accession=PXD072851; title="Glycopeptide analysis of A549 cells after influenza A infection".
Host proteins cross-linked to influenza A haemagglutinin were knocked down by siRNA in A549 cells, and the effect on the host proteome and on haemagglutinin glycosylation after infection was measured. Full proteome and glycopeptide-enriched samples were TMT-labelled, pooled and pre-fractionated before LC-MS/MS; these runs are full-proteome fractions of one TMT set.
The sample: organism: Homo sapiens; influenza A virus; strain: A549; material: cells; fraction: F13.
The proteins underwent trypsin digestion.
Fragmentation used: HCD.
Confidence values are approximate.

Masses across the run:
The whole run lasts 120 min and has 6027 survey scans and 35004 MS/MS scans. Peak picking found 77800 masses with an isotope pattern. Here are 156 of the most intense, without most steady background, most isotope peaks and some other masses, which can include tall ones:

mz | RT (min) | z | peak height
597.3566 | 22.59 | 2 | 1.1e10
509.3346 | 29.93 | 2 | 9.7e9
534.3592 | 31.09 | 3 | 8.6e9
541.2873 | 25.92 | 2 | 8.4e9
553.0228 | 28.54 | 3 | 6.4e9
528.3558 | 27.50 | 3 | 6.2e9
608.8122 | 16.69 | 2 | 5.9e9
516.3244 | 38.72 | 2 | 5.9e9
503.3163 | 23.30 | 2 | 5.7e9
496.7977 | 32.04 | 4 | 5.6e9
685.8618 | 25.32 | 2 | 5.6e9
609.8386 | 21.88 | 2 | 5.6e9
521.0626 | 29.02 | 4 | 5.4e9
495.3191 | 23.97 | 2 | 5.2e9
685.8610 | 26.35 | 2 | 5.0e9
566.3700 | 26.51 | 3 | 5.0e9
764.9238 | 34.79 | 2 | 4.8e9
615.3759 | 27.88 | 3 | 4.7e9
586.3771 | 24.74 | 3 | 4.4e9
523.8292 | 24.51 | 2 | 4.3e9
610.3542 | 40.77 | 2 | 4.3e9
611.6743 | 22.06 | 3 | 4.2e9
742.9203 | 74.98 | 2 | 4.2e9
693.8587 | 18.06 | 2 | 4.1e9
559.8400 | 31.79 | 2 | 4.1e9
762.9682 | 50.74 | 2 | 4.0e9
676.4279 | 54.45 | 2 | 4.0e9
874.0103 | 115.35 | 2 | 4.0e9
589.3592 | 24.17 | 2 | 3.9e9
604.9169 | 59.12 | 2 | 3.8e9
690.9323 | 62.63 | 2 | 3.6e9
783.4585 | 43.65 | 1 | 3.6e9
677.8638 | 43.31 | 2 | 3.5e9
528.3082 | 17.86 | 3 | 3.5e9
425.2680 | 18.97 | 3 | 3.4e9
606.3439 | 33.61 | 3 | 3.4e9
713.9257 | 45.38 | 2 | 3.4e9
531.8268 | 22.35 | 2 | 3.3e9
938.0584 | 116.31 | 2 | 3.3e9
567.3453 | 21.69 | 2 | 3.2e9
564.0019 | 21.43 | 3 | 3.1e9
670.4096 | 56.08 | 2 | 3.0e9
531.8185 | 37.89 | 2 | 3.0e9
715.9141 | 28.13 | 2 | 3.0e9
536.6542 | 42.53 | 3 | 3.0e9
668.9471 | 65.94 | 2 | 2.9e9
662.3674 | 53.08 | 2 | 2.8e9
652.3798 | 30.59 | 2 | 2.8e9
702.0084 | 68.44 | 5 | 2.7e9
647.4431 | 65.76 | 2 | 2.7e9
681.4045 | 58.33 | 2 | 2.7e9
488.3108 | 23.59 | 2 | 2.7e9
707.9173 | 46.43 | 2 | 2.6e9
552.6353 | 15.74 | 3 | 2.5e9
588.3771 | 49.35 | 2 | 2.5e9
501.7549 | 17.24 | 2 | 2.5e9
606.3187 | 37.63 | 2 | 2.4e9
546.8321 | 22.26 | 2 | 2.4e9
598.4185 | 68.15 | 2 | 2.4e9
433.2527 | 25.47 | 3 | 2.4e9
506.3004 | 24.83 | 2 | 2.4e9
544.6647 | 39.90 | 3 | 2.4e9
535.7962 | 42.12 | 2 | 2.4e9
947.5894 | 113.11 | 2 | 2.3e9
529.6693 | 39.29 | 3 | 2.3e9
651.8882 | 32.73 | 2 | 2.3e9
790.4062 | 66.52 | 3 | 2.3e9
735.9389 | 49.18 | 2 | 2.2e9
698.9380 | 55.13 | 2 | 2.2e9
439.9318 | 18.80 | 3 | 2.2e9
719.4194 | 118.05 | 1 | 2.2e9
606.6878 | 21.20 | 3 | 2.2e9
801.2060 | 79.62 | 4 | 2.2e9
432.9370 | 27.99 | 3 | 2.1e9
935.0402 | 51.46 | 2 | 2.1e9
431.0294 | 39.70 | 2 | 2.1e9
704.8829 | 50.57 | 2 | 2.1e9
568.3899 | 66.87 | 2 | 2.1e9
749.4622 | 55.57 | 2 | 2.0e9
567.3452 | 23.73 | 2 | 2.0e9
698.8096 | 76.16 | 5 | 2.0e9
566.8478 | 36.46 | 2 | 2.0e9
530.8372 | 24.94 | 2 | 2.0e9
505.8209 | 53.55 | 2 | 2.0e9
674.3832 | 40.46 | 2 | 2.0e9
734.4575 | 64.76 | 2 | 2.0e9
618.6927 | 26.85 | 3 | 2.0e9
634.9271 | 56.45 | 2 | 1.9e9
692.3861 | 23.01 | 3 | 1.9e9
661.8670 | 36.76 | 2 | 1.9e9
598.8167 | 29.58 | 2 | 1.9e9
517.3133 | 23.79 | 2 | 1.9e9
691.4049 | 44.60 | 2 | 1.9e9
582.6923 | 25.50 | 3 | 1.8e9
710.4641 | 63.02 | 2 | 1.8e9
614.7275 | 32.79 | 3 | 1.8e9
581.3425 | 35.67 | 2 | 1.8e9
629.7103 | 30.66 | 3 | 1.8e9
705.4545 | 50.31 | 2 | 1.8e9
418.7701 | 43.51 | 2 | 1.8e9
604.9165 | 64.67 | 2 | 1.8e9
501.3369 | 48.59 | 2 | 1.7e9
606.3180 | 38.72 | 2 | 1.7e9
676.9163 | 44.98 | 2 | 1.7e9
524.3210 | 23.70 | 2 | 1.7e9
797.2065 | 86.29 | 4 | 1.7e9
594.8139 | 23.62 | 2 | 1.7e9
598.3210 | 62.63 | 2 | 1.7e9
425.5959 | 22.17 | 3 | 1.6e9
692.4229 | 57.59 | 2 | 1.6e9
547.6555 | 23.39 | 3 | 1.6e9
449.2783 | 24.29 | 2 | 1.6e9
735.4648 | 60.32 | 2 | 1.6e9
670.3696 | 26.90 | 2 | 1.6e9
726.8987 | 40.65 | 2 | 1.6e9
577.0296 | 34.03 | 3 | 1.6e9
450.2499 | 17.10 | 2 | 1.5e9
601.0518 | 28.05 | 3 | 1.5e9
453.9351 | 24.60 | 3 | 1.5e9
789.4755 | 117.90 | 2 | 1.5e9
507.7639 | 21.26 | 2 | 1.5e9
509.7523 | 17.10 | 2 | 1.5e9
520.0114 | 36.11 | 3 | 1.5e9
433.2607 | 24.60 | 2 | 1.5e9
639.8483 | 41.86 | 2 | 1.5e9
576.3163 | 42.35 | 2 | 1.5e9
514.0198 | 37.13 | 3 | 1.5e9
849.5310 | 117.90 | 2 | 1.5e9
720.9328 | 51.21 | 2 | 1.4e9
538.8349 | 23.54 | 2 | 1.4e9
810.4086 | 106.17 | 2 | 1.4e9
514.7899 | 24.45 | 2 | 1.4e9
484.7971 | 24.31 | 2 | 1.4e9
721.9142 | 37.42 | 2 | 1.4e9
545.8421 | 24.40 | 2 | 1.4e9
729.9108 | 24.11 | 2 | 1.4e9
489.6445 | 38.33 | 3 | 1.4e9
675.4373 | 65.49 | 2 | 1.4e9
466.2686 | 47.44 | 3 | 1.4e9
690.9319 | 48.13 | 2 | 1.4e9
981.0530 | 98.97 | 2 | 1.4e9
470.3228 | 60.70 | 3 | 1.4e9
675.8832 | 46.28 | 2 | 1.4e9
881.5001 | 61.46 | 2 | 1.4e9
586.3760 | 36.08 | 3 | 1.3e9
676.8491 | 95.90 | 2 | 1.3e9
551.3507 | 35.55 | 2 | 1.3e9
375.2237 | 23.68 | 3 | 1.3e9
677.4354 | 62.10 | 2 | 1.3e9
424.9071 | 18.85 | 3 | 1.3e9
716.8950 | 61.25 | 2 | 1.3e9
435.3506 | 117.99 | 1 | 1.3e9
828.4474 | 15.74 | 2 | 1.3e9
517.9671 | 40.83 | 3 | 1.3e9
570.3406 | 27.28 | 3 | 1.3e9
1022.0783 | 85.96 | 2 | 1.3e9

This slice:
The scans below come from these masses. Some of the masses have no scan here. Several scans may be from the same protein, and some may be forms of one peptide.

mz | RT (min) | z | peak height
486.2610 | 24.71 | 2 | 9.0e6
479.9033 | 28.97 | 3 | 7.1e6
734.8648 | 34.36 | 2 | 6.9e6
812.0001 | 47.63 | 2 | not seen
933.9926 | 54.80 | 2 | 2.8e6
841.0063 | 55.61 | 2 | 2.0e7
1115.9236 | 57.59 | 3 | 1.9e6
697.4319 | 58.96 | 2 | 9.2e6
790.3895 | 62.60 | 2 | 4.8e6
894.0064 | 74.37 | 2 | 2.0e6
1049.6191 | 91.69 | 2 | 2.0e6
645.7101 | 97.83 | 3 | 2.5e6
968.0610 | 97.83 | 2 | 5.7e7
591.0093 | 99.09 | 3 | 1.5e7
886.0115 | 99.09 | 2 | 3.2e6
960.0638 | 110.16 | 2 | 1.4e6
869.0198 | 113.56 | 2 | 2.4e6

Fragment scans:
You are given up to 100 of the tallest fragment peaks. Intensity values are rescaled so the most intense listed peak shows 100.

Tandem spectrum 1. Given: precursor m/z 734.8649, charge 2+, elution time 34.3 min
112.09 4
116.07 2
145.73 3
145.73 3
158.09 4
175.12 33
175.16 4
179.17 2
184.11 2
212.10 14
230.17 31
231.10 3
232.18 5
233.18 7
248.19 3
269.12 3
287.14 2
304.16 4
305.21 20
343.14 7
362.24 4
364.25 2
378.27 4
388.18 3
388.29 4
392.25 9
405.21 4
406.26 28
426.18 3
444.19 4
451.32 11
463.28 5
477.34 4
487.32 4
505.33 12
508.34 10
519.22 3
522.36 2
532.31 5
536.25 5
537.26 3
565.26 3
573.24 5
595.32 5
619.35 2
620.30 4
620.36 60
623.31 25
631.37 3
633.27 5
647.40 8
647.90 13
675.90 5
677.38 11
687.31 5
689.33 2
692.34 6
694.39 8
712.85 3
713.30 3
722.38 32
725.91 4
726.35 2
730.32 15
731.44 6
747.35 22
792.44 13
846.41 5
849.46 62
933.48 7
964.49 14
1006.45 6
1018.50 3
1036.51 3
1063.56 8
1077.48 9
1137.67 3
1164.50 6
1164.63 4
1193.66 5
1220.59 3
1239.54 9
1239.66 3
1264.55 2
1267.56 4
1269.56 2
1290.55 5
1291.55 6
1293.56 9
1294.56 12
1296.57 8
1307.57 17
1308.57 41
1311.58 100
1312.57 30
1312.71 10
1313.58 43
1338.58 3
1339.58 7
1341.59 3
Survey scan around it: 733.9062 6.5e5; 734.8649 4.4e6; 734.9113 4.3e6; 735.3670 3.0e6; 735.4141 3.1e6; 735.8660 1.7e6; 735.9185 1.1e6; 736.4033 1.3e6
First choice: (+304.21)-SAC(+57.02)VPNMTER
Confidence: 0.99
Close rivals: -
Protein: Isoform 4 of Retrotransposon-derived protein PEG10 (PEG10, Q86TG7-4) (or a close relative)
What each peak is:
- Imm-R-NH3, 112.09
- y1-NH3, 158.09
- y1, 175.12
- y2-NH3, 287.14
- y2, 304.16
- cleaved tag, 305.21
- PNM internal, 343.14
- a1, 364.25
- y3-NH3, 388.18
- b1, 392.25
- y3, 405.21
- PNMT internal, 444.19
- b2, 463.28
- y4-NH3, 519.22
- y4, 536.25
- PNMTE internal, 573.24
- a3, 595.32
- b3, 623.31
- y5-NH3, 633.27
- b4, 722.38
- p-NH3(2+), 726.35
- y6-NH3, 730.32
- y6, 747.35
- y7, 846.41
- b6, 933.48
- y8, 1006.45
- y9, 1077.48

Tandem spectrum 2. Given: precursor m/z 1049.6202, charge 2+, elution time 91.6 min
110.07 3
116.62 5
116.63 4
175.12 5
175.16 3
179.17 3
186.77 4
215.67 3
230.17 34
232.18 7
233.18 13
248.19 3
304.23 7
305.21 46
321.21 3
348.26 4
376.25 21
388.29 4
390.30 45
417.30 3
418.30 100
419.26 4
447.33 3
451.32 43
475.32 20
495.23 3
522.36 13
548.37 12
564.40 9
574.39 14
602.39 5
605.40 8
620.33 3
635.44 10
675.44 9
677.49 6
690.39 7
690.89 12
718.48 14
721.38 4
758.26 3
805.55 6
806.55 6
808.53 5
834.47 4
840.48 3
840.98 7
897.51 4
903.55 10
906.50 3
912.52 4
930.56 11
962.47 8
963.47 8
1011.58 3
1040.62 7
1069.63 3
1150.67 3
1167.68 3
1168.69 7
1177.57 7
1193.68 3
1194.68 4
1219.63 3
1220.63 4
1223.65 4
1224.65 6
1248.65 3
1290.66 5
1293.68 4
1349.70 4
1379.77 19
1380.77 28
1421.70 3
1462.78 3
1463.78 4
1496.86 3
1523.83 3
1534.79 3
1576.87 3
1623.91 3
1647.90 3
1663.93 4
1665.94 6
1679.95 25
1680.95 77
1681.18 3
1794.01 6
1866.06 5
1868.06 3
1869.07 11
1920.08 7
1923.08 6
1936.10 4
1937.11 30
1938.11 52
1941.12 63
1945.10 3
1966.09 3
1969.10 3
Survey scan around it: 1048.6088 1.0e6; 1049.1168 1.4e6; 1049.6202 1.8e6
First choice: unknown

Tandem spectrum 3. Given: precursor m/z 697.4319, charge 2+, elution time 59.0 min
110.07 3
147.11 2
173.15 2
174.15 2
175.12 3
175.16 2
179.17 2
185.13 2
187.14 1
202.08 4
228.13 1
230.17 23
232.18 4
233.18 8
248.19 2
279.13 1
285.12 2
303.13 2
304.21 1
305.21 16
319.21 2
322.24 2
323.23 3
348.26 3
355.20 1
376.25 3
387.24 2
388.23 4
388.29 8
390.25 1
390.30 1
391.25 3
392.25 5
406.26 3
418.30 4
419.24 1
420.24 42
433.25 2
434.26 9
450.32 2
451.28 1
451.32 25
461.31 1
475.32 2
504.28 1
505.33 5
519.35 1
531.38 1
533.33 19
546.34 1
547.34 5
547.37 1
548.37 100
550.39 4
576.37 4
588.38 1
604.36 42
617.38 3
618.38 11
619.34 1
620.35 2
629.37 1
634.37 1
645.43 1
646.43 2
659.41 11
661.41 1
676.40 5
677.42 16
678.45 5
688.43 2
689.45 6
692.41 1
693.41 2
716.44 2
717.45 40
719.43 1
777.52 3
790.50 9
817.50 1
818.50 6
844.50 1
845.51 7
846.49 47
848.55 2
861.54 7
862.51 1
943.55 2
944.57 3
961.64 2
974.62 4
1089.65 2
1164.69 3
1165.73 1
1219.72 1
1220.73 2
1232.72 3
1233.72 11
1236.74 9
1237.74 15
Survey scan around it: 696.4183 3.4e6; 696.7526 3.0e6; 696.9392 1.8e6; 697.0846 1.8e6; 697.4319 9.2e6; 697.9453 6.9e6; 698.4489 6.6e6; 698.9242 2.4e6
First choice: (+304.21)-DIALEPK(+304.21)
Confidence: 0.99
Close rivals: -
Protein: TATA element modulatory factor (TMF1, P82094)
What each peak is:
- IA internal, 185.13
- cleaved tag, 305.21
- y4-NH3(2+), 387.24
- a1, 392.25
- b1, 420.24
- y1, 451.32
- a2, 505.33
- b2, 533.33
- y2, 548.37
- a3, 576.37
- b3, 604.36
- y3-H2O, 659.41
- y3, 677.42
- p-H2O(2+), 688.43
- a4, 689.45
- b4, 717.45
- y4, 790.50
- a5, 818.50
- y5-NH3, 844.50
- b5, 846.49
- y5, 861.54
- b6, 943.55
- y6, 974.62
Another precursor seems to contribute: (+304.21)-ELAVQVK(+304.21), 2+, precursor 697.95. Ions: b2 547.34, y2 550.39, b3 618.38, y3 678.45, y4 777.52, b5 845.51, y5 848.55, b6 944.57, y6 961.64

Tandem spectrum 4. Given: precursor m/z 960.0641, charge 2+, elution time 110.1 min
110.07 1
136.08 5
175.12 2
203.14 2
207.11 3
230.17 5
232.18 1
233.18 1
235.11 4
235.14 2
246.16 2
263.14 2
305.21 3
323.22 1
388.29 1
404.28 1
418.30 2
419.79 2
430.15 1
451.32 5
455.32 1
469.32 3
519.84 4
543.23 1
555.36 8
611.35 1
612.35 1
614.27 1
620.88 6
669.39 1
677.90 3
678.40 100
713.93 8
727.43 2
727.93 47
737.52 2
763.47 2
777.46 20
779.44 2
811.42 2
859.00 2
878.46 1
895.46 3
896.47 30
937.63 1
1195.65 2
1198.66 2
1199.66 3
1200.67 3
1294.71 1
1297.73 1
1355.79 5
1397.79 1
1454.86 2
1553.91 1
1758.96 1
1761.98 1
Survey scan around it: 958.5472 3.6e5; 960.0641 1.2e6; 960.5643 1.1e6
First choice: (+304.21)-K(+304.21)TVTAMDVVYAL
Confidence: 0.99
Close rivals: -
Protein: Histone H4 (H4C1, P62805)
What each peak is:
- Imm-Y, 136.08
- y2, 203.14
- YA-CO internal, 207.11
- YA internal, 235.11
- VY-CO internal, 235.14
- VY internal, 263.14
- cleaved tag, 305.21
- b6(2+), 620.88
- b7-H2O(2+), 669.39
- b7(2+), 678.40
- b8(2+), 727.93
- b1, 737.52
- b9(2+), 777.46
- b10(2+), 859.00
- b3, 937.63
- b7, 1355.79
- b8, 1454.86
- b9, 1553.91

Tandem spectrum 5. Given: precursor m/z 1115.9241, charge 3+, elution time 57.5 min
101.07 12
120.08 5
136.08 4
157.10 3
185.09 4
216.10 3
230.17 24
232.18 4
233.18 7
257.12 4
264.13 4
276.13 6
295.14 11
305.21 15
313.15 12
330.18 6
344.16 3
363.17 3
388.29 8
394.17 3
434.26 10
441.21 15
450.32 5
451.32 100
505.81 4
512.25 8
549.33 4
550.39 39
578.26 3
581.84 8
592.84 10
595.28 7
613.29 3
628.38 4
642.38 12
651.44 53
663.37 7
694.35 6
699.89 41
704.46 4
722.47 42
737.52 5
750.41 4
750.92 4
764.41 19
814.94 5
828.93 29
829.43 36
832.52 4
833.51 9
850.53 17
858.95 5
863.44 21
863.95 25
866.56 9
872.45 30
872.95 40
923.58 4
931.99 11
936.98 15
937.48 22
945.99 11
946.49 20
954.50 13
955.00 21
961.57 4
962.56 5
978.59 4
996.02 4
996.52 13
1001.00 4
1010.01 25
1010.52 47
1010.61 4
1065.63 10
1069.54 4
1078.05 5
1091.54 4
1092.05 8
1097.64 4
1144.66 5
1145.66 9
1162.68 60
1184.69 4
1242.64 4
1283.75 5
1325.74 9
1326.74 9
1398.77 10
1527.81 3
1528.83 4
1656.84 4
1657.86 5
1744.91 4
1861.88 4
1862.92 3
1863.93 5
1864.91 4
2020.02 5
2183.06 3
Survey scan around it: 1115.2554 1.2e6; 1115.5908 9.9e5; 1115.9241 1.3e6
First choice: (+304.21)-EK(+304.21)GSSSVDEESFQYPSQQATVK(+304.21) with an M+2 precursor
Confidence: 0.98
Close rivals: -
Protein: HMG domain-containing protein 4 (HMGXB4, Q9UGU5)
What each peak is:
- Imm-Q, 101.07
- Imm-F, 120.08
- Imm-Y, 136.08
- PS-CO internal, 157.10
- PS internal, 185.09
- SQ internal, 216.10
- QQ internal, 257.12
- FQ internal, 276.13
- PSQ-H2O internal, 295.14
- cleaved tag, 305.21
- PSQ internal, 313.15
- SQQ internal, 344.16
- SFQ internal, 363.17
- b1, 434.26
- PSQQ internal, 441.21
- y1, 451.32
- b4(2+), 505.81
- PSQQA internal, 512.25
- b5(2+), 549.33
- y2, 550.39
- y8(2+), 581.84
- b6(2+), 592.84
- PSQQAT internal, 613.29
- b7(2+), 642.38
- y3, 651.44
- y9(2+), 663.37
- b8(2+), 699.89
- y4-H2O, 704.46
- y4, 722.47
- b9(2+), 764.41
- b10(2+), 828.93
- b10(2+) M+1, 829.43
- y5-H2O, 832.52
- y5-NH3, 833.51
- y5, 850.53
- b11-H2O(2+), 863.44
- b11-H2O(2+) M+1, 863.95
- b2, 866.56
- b11(2+), 872.45
- b11(2+) M+1, 872.95
- b3, 923.58
- b12-H2O(2+), 936.98
- b12-H2O(2+) M+1, 937.48
- b12(2+), 945.99
- b12(2+) M+1, 946.49
- y6-NH3, 961.57
- y6-NH3 M+1, 962.56
- y6, 978.59
- b13-H2O(2+), 1001.00
- b13(2+), 1010.01
- b13(2+) M+1, 1010.52
- b4, 1010.61
- y7, 1065.63
- b14(2+), 1091.54
- b14(2+) M+1, 1092.05
- b5, 1097.64
- y8-H2O, 1144.66
- y8-NH3, 1145.66
- y8, 1162.68
- b6, 1184.69
- b7, 1283.75
- y9, 1325.74
- y9 M+1, 1326.74
- b8, 1398.77
- b9, 1527.81
- b10, 1656.84
- b10 M+1, 1657.86

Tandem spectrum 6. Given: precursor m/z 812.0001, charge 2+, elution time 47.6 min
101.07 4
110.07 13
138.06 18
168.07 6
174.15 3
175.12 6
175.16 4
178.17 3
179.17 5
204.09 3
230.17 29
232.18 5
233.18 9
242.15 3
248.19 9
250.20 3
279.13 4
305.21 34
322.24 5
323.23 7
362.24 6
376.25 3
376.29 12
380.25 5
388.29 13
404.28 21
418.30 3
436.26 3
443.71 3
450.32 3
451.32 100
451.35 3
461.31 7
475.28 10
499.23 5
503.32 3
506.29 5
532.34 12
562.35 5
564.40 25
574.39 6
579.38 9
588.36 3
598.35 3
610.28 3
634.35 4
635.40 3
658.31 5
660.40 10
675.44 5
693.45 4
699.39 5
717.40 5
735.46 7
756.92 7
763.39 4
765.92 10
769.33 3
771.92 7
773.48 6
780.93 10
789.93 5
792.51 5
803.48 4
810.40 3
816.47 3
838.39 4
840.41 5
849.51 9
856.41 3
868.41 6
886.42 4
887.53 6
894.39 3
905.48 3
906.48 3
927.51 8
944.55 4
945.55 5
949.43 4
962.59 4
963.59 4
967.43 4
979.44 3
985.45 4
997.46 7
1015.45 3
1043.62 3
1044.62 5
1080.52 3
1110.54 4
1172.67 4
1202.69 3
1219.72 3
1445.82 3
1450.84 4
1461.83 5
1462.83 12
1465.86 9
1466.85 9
First choice: (+304.21)-VQQLNGVQK(+304.21) with an M+1 precursor
Confidence: 0.99
Close rivals: -
Protein: Intermembrane lipid transfer protein VPS13B (VPS13B, Q7Z7G8)
What each peak is:
- Imm-Q, 101.07
- cleaved tag, 305.21
- a1, 376.29
- b1, 404.28
- y1, 451.32
- b2, 532.34
- y2-NH3, 562.35
- y2, 579.38
- b3, 660.40
- y4, 735.46
- b4, 773.48
- y5, 849.51
- b5, 887.53
- b6, 944.55
- b6 M+1, 945.55
- y6, 962.59
- y6 M+1, 963.59
- b7, 1043.62
- b7 M+1, 1044.62

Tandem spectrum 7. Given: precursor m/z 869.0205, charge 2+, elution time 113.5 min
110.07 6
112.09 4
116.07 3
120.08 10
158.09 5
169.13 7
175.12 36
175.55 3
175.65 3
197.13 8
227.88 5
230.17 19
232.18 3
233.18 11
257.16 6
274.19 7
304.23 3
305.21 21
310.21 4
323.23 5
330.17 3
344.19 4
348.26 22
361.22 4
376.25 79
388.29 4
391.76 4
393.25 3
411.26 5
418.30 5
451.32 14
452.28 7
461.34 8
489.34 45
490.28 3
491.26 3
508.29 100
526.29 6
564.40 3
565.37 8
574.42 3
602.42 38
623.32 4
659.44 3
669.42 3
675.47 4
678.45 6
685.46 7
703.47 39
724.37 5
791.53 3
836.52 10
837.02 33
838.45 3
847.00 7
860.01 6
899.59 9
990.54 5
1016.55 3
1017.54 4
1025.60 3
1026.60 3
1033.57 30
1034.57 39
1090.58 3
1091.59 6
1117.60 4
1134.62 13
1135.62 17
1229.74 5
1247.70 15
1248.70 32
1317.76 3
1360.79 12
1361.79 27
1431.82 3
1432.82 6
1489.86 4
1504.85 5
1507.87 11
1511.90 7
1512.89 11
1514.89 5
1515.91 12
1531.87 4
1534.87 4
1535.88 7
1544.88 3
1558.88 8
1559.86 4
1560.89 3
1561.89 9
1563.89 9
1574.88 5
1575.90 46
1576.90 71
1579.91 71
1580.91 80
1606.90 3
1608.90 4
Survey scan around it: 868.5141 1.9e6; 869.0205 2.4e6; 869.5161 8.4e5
First choice: (+304.21)-AILTPVLTDFSVR with an M+1 precursor
Confidence: 0.99
Close rivals: -
Protein: Intermembrane lipid transfer protein VPS13B (VPS13B, Q7Z7G8)
What each peak is:
- Imm-R-NH3, 112.09
- Imm-F, 120.08
- y1-NH3, 158.09
- PV-CO internal, 169.13
- y1, 175.12
- PV internal, 197.13
- y2-NH3, 257.16
- y2, 274.19
- cleaved tag, 305.21
- PVL internal, 310.21
- LTD internal, 330.17
- y3-NH3, 344.19
- a1, 348.26
- y3, 361.22
- b1, 376.25
- LTPV internal, 411.26
- a2, 461.34
- b2, 489.34
- y4-H2O, 490.28
- y4-NH3, 491.26
- y4, 508.29
- PVLTD internal, 526.29
- a3, 574.42
- b3, 602.42
- y5, 623.32
- a4, 675.47
- b4-H2O, 685.46
- b4, 703.47
- y6, 724.37
- b6, 899.59
- y9-NH3, 1016.55
- y9-NH3 M+1, 1017.54
- y9, 1033.57
- y9 M+1, 1034.57
- y10-NH3, 1117.60
- y10, 1134.62
- y10 M+1, 1135.62
- y11, 1247.70
- y11 M+1, 1248.70
- y12, 1360.79
- y12 M+1, 1361.79

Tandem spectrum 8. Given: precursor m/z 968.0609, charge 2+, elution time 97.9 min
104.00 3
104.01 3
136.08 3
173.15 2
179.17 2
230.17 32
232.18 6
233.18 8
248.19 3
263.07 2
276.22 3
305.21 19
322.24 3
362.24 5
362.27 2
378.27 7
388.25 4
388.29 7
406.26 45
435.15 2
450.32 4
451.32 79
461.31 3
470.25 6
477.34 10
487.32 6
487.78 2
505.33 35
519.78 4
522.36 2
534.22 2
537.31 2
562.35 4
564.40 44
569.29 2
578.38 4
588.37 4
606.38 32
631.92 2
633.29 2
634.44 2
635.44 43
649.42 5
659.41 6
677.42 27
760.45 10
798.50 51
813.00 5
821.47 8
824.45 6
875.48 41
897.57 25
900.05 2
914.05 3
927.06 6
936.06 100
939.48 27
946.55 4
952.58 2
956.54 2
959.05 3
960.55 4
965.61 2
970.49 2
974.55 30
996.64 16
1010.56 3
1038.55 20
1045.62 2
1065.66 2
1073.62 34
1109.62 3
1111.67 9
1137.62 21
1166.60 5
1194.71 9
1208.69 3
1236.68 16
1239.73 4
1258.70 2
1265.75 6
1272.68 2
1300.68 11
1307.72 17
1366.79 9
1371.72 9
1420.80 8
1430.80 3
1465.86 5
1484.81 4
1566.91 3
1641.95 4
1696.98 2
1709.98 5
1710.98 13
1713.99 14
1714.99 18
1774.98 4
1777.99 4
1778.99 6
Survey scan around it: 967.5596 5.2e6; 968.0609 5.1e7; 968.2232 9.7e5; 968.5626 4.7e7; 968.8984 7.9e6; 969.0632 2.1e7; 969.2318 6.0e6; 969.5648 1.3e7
First choice: (+304.21)-TVTAM(+15.99)DVVYALK(+304.21)
Confidence: 0.99
Close rivals: -
Protein: Histone H4 (H4C1, P62805)
What each peak is:
- Imm-Y, 136.08
- M(+15.99)D internal, 263.07
- cleaved tag, 305.21
- a1, 378.27
- b1, 406.26
- TAM(+15.99)D internal, 435.15
- y1, 451.32
- a2, 477.34
- b2-H2O, 487.32
- b2, 505.33
- y2, 564.40
- a3, 578.38
- b3-H2O, 588.37
- b3, 606.38
- y3, 635.44
- a4, 649.42
- b4-H2O, 659.41
- b4, 677.42
- b5-CH4SO, 760.45
- y4, 798.50
- b5, 824.45
- b6-CH4SO, 875.48
- y5, 897.57
- p-CH4SO(2+), 936.06
- b6, 939.48
- p-H2O(2+), 959.05
- b7-CH4SO, 974.55
- y6, 996.64
- a7, 1010.56
- b7, 1038.55
- b8-CH4SO, 1073.62
- a8, 1109.62
- y7, 1111.67
- b8, 1137.62
- y8-CH4SO, 1194.71
- b9-CH4SO, 1236.68
- y8, 1258.70
- y9-CH4SO, 1265.75
- a9, 1272.68
- b9, 1300.68
- b10-CH4SO, 1307.72
- y10-CH4SO, 1366.79
- b10, 1371.72
- b11-CH4SO, 1420.80
- y10, 1430.80
- y11-CH4SO, 1465.86
- b11, 1484.81

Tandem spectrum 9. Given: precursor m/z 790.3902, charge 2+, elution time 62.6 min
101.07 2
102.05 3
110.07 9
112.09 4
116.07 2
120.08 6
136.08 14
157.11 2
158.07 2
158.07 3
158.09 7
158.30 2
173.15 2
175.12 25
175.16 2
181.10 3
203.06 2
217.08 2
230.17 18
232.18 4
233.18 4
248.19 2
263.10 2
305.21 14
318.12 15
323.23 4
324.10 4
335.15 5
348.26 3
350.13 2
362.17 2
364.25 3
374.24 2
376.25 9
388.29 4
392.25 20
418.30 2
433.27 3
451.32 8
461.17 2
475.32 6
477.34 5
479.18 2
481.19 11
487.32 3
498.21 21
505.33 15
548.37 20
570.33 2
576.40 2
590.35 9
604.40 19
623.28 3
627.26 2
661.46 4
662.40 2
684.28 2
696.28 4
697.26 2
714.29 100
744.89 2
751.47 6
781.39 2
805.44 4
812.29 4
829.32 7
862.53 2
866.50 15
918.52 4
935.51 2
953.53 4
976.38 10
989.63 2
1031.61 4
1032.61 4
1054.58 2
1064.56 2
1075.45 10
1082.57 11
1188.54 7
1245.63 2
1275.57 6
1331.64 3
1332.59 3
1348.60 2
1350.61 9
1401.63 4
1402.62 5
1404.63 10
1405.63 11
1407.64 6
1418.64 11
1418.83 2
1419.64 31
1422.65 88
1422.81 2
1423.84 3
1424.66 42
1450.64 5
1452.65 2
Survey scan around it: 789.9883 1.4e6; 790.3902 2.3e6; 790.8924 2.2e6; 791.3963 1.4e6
First choice: (+304.21)-SIVFDSEYC(+57.02)R
Confidence: 0.99
Close rivals: -
Protein: Isoform 4 of Retrotransposon-derived protein PEG10 (PEG10, Q86TG7-4) (or a close relative)
What each peak is:
- Imm-E, 102.05
- Imm-R-NH3, 112.09
- Imm-F, 120.08
- Imm-Y, 136.08
- y1-H2O, 157.11
- y1-NH3, 158.09
- y1, 175.12
- SE internal, 217.08
- FD internal, 263.10
- cleaved tag, 305.21
- y2-NH3, 318.12
- YC(+57.02) internal, 324.10
- y2, 335.15
- FDS internal, 350.13
- VFD internal, 362.17
- a1, 364.25
- b1, 392.25
- a2, 477.34
- FDSE internal, 479.18
- y3-NH3, 481.19
- b2-H2O, 487.32
- y3, 498.21
- b2, 505.33
- a3, 576.40
- b3, 604.40
- y4, 627.26
- y5-H2O, 696.28
- y5-NH3, 697.26
- y5, 714.29
- b4, 751.47
- p-H2O(2+), 781.39
- y6-NH3, 812.29
- y6, 829.32
- b5, 866.50
- b6-H2O, 935.51
- b6, 953.53
- y7, 976.38
- a7, 1054.58
- b7-H2O, 1064.56
- y8, 1075.45
- b7, 1082.57
- y9, 1188.54
- b8, 1245.63
Another precursor seems to contribute: (+304.21)-AVDSQILPK(+304.21), 2+, precursor 789.99. Ions: y1 451.32, b2 475.32, y2 548.37, b3 590.35, y3 661.46, b5 805.44, b6 918.52, y6 989.63, b7 1031.61

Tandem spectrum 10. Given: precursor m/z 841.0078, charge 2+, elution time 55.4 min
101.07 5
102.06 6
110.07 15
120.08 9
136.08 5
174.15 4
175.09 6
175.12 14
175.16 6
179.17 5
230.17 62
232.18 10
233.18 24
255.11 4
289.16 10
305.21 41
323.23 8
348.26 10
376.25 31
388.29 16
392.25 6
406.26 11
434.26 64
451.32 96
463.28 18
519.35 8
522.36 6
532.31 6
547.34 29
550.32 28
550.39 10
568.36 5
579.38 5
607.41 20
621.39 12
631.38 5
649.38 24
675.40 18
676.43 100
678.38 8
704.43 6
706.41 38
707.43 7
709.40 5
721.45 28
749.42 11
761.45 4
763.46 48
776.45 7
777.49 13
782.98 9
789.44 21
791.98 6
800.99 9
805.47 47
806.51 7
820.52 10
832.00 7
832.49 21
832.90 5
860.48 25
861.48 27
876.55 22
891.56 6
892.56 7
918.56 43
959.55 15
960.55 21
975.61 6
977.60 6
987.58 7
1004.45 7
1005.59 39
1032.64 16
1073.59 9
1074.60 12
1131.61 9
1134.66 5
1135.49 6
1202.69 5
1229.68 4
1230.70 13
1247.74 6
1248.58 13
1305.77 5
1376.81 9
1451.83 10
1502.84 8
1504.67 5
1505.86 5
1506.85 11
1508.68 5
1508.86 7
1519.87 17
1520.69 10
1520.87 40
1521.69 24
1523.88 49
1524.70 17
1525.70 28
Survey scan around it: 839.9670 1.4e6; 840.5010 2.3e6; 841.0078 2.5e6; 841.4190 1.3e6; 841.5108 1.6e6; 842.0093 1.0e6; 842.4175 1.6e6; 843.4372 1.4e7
First choice: (+304.21)-ASSVGVLSPQK(+304.21)
Confidence: 0.90
Close rivals: -
Protein: HMG domain-containing protein 4 (HMGXB4, Q9UGU5)
What each peak is:
- Imm-Q, 101.07
- cleaved tag, 305.21
- a1, 348.26
- b1, 376.25
- y1, 451.32
- b2, 463.28
- b3-H2O, 532.31
- b3, 550.32
- y2, 579.38
- a4, 621.39
- b4-H2O, 631.38
- b4, 649.38
- y3, 676.43
- b5, 706.41
- y4, 763.46
- a6, 777.49
- b6, 805.47
- p-H2O(2+), 832.00
- y5, 876.55
- b7, 918.56
- y6, 975.61
- a8, 977.60
- b8-H2O, 987.58
- b8, 1005.59
- y7, 1032.64
- b10, 1230.70
- y10, 1305.77
Another precursor seems to contribute: (+304.21)-EIQNAVNGVK(+304.21), 2+, precursor 840.50. Ions: b2 547.34, y2 550.39, y3 607.41, b3 675.40, y4 721.45, b4 789.44, y5 820.52, b5 860.48, y6 891.56, b6 959.55, b7 1073.59, b9 1229.68

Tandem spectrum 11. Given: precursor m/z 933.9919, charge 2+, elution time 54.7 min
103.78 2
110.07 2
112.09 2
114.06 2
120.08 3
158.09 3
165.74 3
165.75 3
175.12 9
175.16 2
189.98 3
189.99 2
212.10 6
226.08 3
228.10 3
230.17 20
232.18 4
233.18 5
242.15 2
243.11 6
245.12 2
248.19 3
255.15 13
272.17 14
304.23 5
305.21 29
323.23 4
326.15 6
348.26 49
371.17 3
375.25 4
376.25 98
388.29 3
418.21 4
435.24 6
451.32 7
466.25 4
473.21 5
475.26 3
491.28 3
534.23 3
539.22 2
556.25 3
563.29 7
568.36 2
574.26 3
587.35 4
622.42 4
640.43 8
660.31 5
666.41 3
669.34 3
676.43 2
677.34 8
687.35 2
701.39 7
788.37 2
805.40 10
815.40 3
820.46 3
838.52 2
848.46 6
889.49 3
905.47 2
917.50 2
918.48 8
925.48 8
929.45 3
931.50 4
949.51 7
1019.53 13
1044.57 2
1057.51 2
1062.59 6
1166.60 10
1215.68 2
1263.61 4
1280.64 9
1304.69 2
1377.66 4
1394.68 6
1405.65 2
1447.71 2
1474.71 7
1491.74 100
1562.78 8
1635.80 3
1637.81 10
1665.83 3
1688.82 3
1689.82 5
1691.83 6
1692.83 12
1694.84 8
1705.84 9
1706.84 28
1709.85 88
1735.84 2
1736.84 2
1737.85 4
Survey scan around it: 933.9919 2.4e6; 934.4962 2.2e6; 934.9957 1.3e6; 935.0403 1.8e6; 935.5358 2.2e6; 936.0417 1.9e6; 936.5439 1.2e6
First choice: (+304.21)-APNNFTIQNQYPR
Confidence: 0.99
Close rivals: -
Protein: Isoform 4 of Retrotransposon-derived protein PEG10 (PEG10, Q86TG7-4) (or a close relative)
What each peak is:
- Imm-R-NH3, 112.09
- Imm-F, 120.08
- y1-NH3, 158.09
- y1, 175.12
- PN internal, 212.10
- IQ internal, 242.15
- QN internal, 243.11
- y2-NH3, 255.15
- y2, 272.17
- cleaved tag, 305.21
- PNN internal, 326.15
- a1, 348.26
- QNQ internal, 371.17
- b1, 376.25
- y3-NH3, 418.21
- y3, 435.24
- PNNF internal, 473.21
- QNQY internal, 534.23
- y4, 563.29
- PNNFT internal, 574.26
- b3, 587.35
- y5-NH3, 660.31
- y5, 677.34
- PNNFTI internal, 687.35
- b4, 701.39
- y6-NH3, 788.37
- y6, 805.40
- a5, 820.46
- b5, 848.46
- y7, 918.48
- p-NH3(2+), 925.48
- b6-H2O, 931.50
- b6, 949.51
- y8, 1019.53
- b7-H2O, 1044.57
- b7, 1062.59
- y9, 1166.60
- y10-NH3, 1263.61
- y10, 1280.64
- b9, 1304.69
- y11-NH3, 1377.66
- y11, 1394.68
- y12-NH3, 1474.71
- y12, 1491.74

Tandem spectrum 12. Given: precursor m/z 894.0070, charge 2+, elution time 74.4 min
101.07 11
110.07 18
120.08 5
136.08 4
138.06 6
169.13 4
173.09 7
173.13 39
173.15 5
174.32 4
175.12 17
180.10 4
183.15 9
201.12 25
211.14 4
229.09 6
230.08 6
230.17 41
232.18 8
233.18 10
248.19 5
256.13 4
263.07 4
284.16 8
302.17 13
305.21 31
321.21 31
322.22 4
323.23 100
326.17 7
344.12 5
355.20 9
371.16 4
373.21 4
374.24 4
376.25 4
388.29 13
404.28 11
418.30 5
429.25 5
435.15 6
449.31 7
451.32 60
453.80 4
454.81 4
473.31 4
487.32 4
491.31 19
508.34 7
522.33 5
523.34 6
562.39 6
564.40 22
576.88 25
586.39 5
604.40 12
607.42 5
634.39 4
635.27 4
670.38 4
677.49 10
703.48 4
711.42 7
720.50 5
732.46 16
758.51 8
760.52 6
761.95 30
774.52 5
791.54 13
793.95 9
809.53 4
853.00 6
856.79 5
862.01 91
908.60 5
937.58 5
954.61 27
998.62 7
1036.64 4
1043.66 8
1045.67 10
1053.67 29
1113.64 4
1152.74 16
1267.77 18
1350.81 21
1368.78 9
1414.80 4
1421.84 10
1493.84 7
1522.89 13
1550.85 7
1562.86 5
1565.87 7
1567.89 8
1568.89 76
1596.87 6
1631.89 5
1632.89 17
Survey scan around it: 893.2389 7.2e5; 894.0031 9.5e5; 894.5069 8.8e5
First choice: TVTAM(+15.99)DVVYALK(+304.21)R
Confidence: 0.99
Close rivals: -
Protein: Histone H4 (H4C1, P62805)
What each peak is:
- Imm-Y, 136.08
- a2, 173.13
- y1, 175.12
- b2, 201.12
- b3-H2O, 284.16
- b3, 302.17
- cleaved tag, 305.21
- b4-H2O, 355.20
- b4, 373.21
- TAM(+15.99)D internal, 435.15
- y7(2+), 576.88
- y2, 607.42
- y8(2+), 634.39
- b6, 635.27
- y3-NH3, 703.48
- y3, 720.50
- y11-CH4SO(2+), 761.95
- y4-NH3, 774.52
- y4, 791.54
- y11(2+), 793.95
- p-CH4SO(2+), 862.01
- y5-NH3, 937.58
- y5, 954.61
- y6-NH3, 1036.64
- y6, 1053.67
- y7, 1152.74
- y8, 1267.77
- y9-CH4SO, 1350.81
- y9, 1414.80
- y10-CH4SO, 1421.84
- y11-CH4SO, 1522.89
- y11-H2O, 1568.89

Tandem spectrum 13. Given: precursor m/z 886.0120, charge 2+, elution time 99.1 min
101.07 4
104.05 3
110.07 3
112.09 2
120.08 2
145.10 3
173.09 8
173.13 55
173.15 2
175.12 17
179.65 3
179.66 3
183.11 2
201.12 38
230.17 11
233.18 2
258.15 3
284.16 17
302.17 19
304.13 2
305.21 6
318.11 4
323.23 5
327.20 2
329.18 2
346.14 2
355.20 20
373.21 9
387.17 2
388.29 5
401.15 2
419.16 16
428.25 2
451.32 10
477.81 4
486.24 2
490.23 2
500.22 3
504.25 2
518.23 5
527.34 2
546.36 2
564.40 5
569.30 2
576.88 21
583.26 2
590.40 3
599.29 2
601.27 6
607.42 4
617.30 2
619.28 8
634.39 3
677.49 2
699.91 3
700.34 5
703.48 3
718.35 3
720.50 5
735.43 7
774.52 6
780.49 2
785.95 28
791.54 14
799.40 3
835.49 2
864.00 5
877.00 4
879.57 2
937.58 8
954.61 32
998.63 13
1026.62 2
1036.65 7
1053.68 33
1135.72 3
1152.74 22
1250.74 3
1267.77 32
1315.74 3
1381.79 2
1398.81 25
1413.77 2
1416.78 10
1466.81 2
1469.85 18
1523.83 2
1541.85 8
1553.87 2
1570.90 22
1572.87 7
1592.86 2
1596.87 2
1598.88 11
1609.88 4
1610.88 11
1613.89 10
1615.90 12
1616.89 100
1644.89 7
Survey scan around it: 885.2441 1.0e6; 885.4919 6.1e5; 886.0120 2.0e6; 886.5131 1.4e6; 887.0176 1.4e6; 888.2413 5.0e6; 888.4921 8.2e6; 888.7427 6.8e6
Against scan 12, the neutral mass is about 15.99 Da lighter. Recurring here: scan 12's y3, y4, y5, y6, y7, y7(2+), y8 and y8(2+). Shifted by that mass, divided by the ion's charge: scan 12's b6 to 619.28, y9 to 1398.81, y11(2+) to 785.95.
First choice: TVTAMDVVYALK(+304.21)R
Confidence: 0.99
Close rivals: -
Protein: Histone H4 (H4C1, P62805)
What each peak is:
- Imm-M, 104.05
- Imm-R-NH3, 112.09
- TA-CO internal, 145.10
- TA internal, 173.09
- a2, 173.13
- y1, 175.12
- b2-H2O, 183.11
- b2, 201.12
- b3-H2O, 284.16
- b3, 302.17
- TAM internal, 304.13
- cleaved tag, 305.21
- AMD internal, 318.11
- MDV internal, 346.14
- b4-H2O, 355.20
- b4, 373.21
- TAMD internal, 419.16
- b5-H2O, 486.24
- b5, 504.25
- y6(2+), 527.34
- y7(2+), 576.88
- y2-NH3, 590.40
- b6-H2O, 601.27
- y2, 607.42
- b6, 619.28
- y8(2+), 634.39
- y9(2+), 699.91
- b7-H2O, 700.34
- y3-NH3, 703.48
- b7, 718.35
- y3, 720.50
- y10(2+), 735.43
- y4-NH3, 774.52
- YALK(+304.21) internal, 780.49
- y11(2+), 785.95
- y4, 791.54
- b8-H2O, 799.40
- y12(2+), 835.49
- p-H2O(2+), 877.00
- y5-NH3, 937.58
- y5, 954.61
- y6-NH3, 1036.65
- y6, 1053.68
- y7-NH3, 1135.72
- y7, 1152.74
- y8-NH3, 1250.74
- y8, 1267.77
- y9-NH3, 1381.79
- y9, 1398.81
- y10, 1469.85
- y11-NH3, 1553.87
- y11, 1570.90

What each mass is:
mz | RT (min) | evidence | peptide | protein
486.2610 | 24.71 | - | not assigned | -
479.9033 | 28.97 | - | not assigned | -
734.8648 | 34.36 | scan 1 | (+304.21)-SAC(+57.02)VPNMTER | PEG10 (or a close relative)
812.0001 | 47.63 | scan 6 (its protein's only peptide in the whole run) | (+304.21)-VQQLNGVQK(+304.21) with an M+1 precursor | VPS13B (rests on one peptide)
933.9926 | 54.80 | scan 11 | (+304.21)-APNNFTIQNQYPR | PEG10 (or a close relative)
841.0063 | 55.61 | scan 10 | (+304.21)-ASSVGVLSPQK(+304.21) | HMGXB4
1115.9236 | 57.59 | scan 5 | (+304.21)-EK(+304.21)GSSSVDEESFQYPSQQATVK(+304.21) with an M+2 precursor | HMGXB4
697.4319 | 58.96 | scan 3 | (+304.21)-DIALEPK(+304.21) | TMF1
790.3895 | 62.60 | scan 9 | (+304.21)-SIVFDSEYC(+57.02)R | PEG10 (or a close relative)
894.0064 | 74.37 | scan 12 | TVTAM(+15.99)DVVYALK(+304.21)R | H4C1
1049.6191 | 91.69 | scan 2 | not assigned | -
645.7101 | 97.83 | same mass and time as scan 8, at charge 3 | (+304.21)-TVTAM(+15.99)DVVYALK(+304.21) | H4C1
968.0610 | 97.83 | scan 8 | (+304.21)-TVTAM(+15.99)DVVYALK(+304.21) | H4C1
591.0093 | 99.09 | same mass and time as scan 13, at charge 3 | TVTAMDVVYALK(+304.21)R | H4C1
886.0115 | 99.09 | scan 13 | TVTAMDVVYALK(+304.21)R | H4C1
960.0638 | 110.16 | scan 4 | (+304.21)-K(+304.21)TVTAMDVVYAL | H4C1
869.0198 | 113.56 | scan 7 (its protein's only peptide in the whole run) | (+304.21)-AILTPVLTDFSVR with an M+1 precursor | VPS13B (rests on one peptide)

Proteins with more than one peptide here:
- Scans 1, 9 and 11: 3 peptides of Isoform 4 of Retrotransposon-derived protein PEG10 (PEG10, Q86TG7-4). These scans cover residues 71-80, 538-547 and 675-687 of its 784 residues. Each could also come from a close relative.
- Scans 4, 8, 12 and 13: 3 peptides of Histone H4 (H4C1, P62805). These scans cover residues 80-93 of its 103 residues.
- Scans 5 and 10: 2 peptides of HMG domain-containing protein 4 (HMGXB4, Q9UGU5). These scans cover residues 200-221 and 490-500 of its 601 residues.
- Scans 6 and 7: 2 peptides of Intermembrane lipid transfer protein VPS13B (VPS13B, Q7Z7G8). These scans cover residues 1684-1696 and 2715-2723 of its 4022 residues.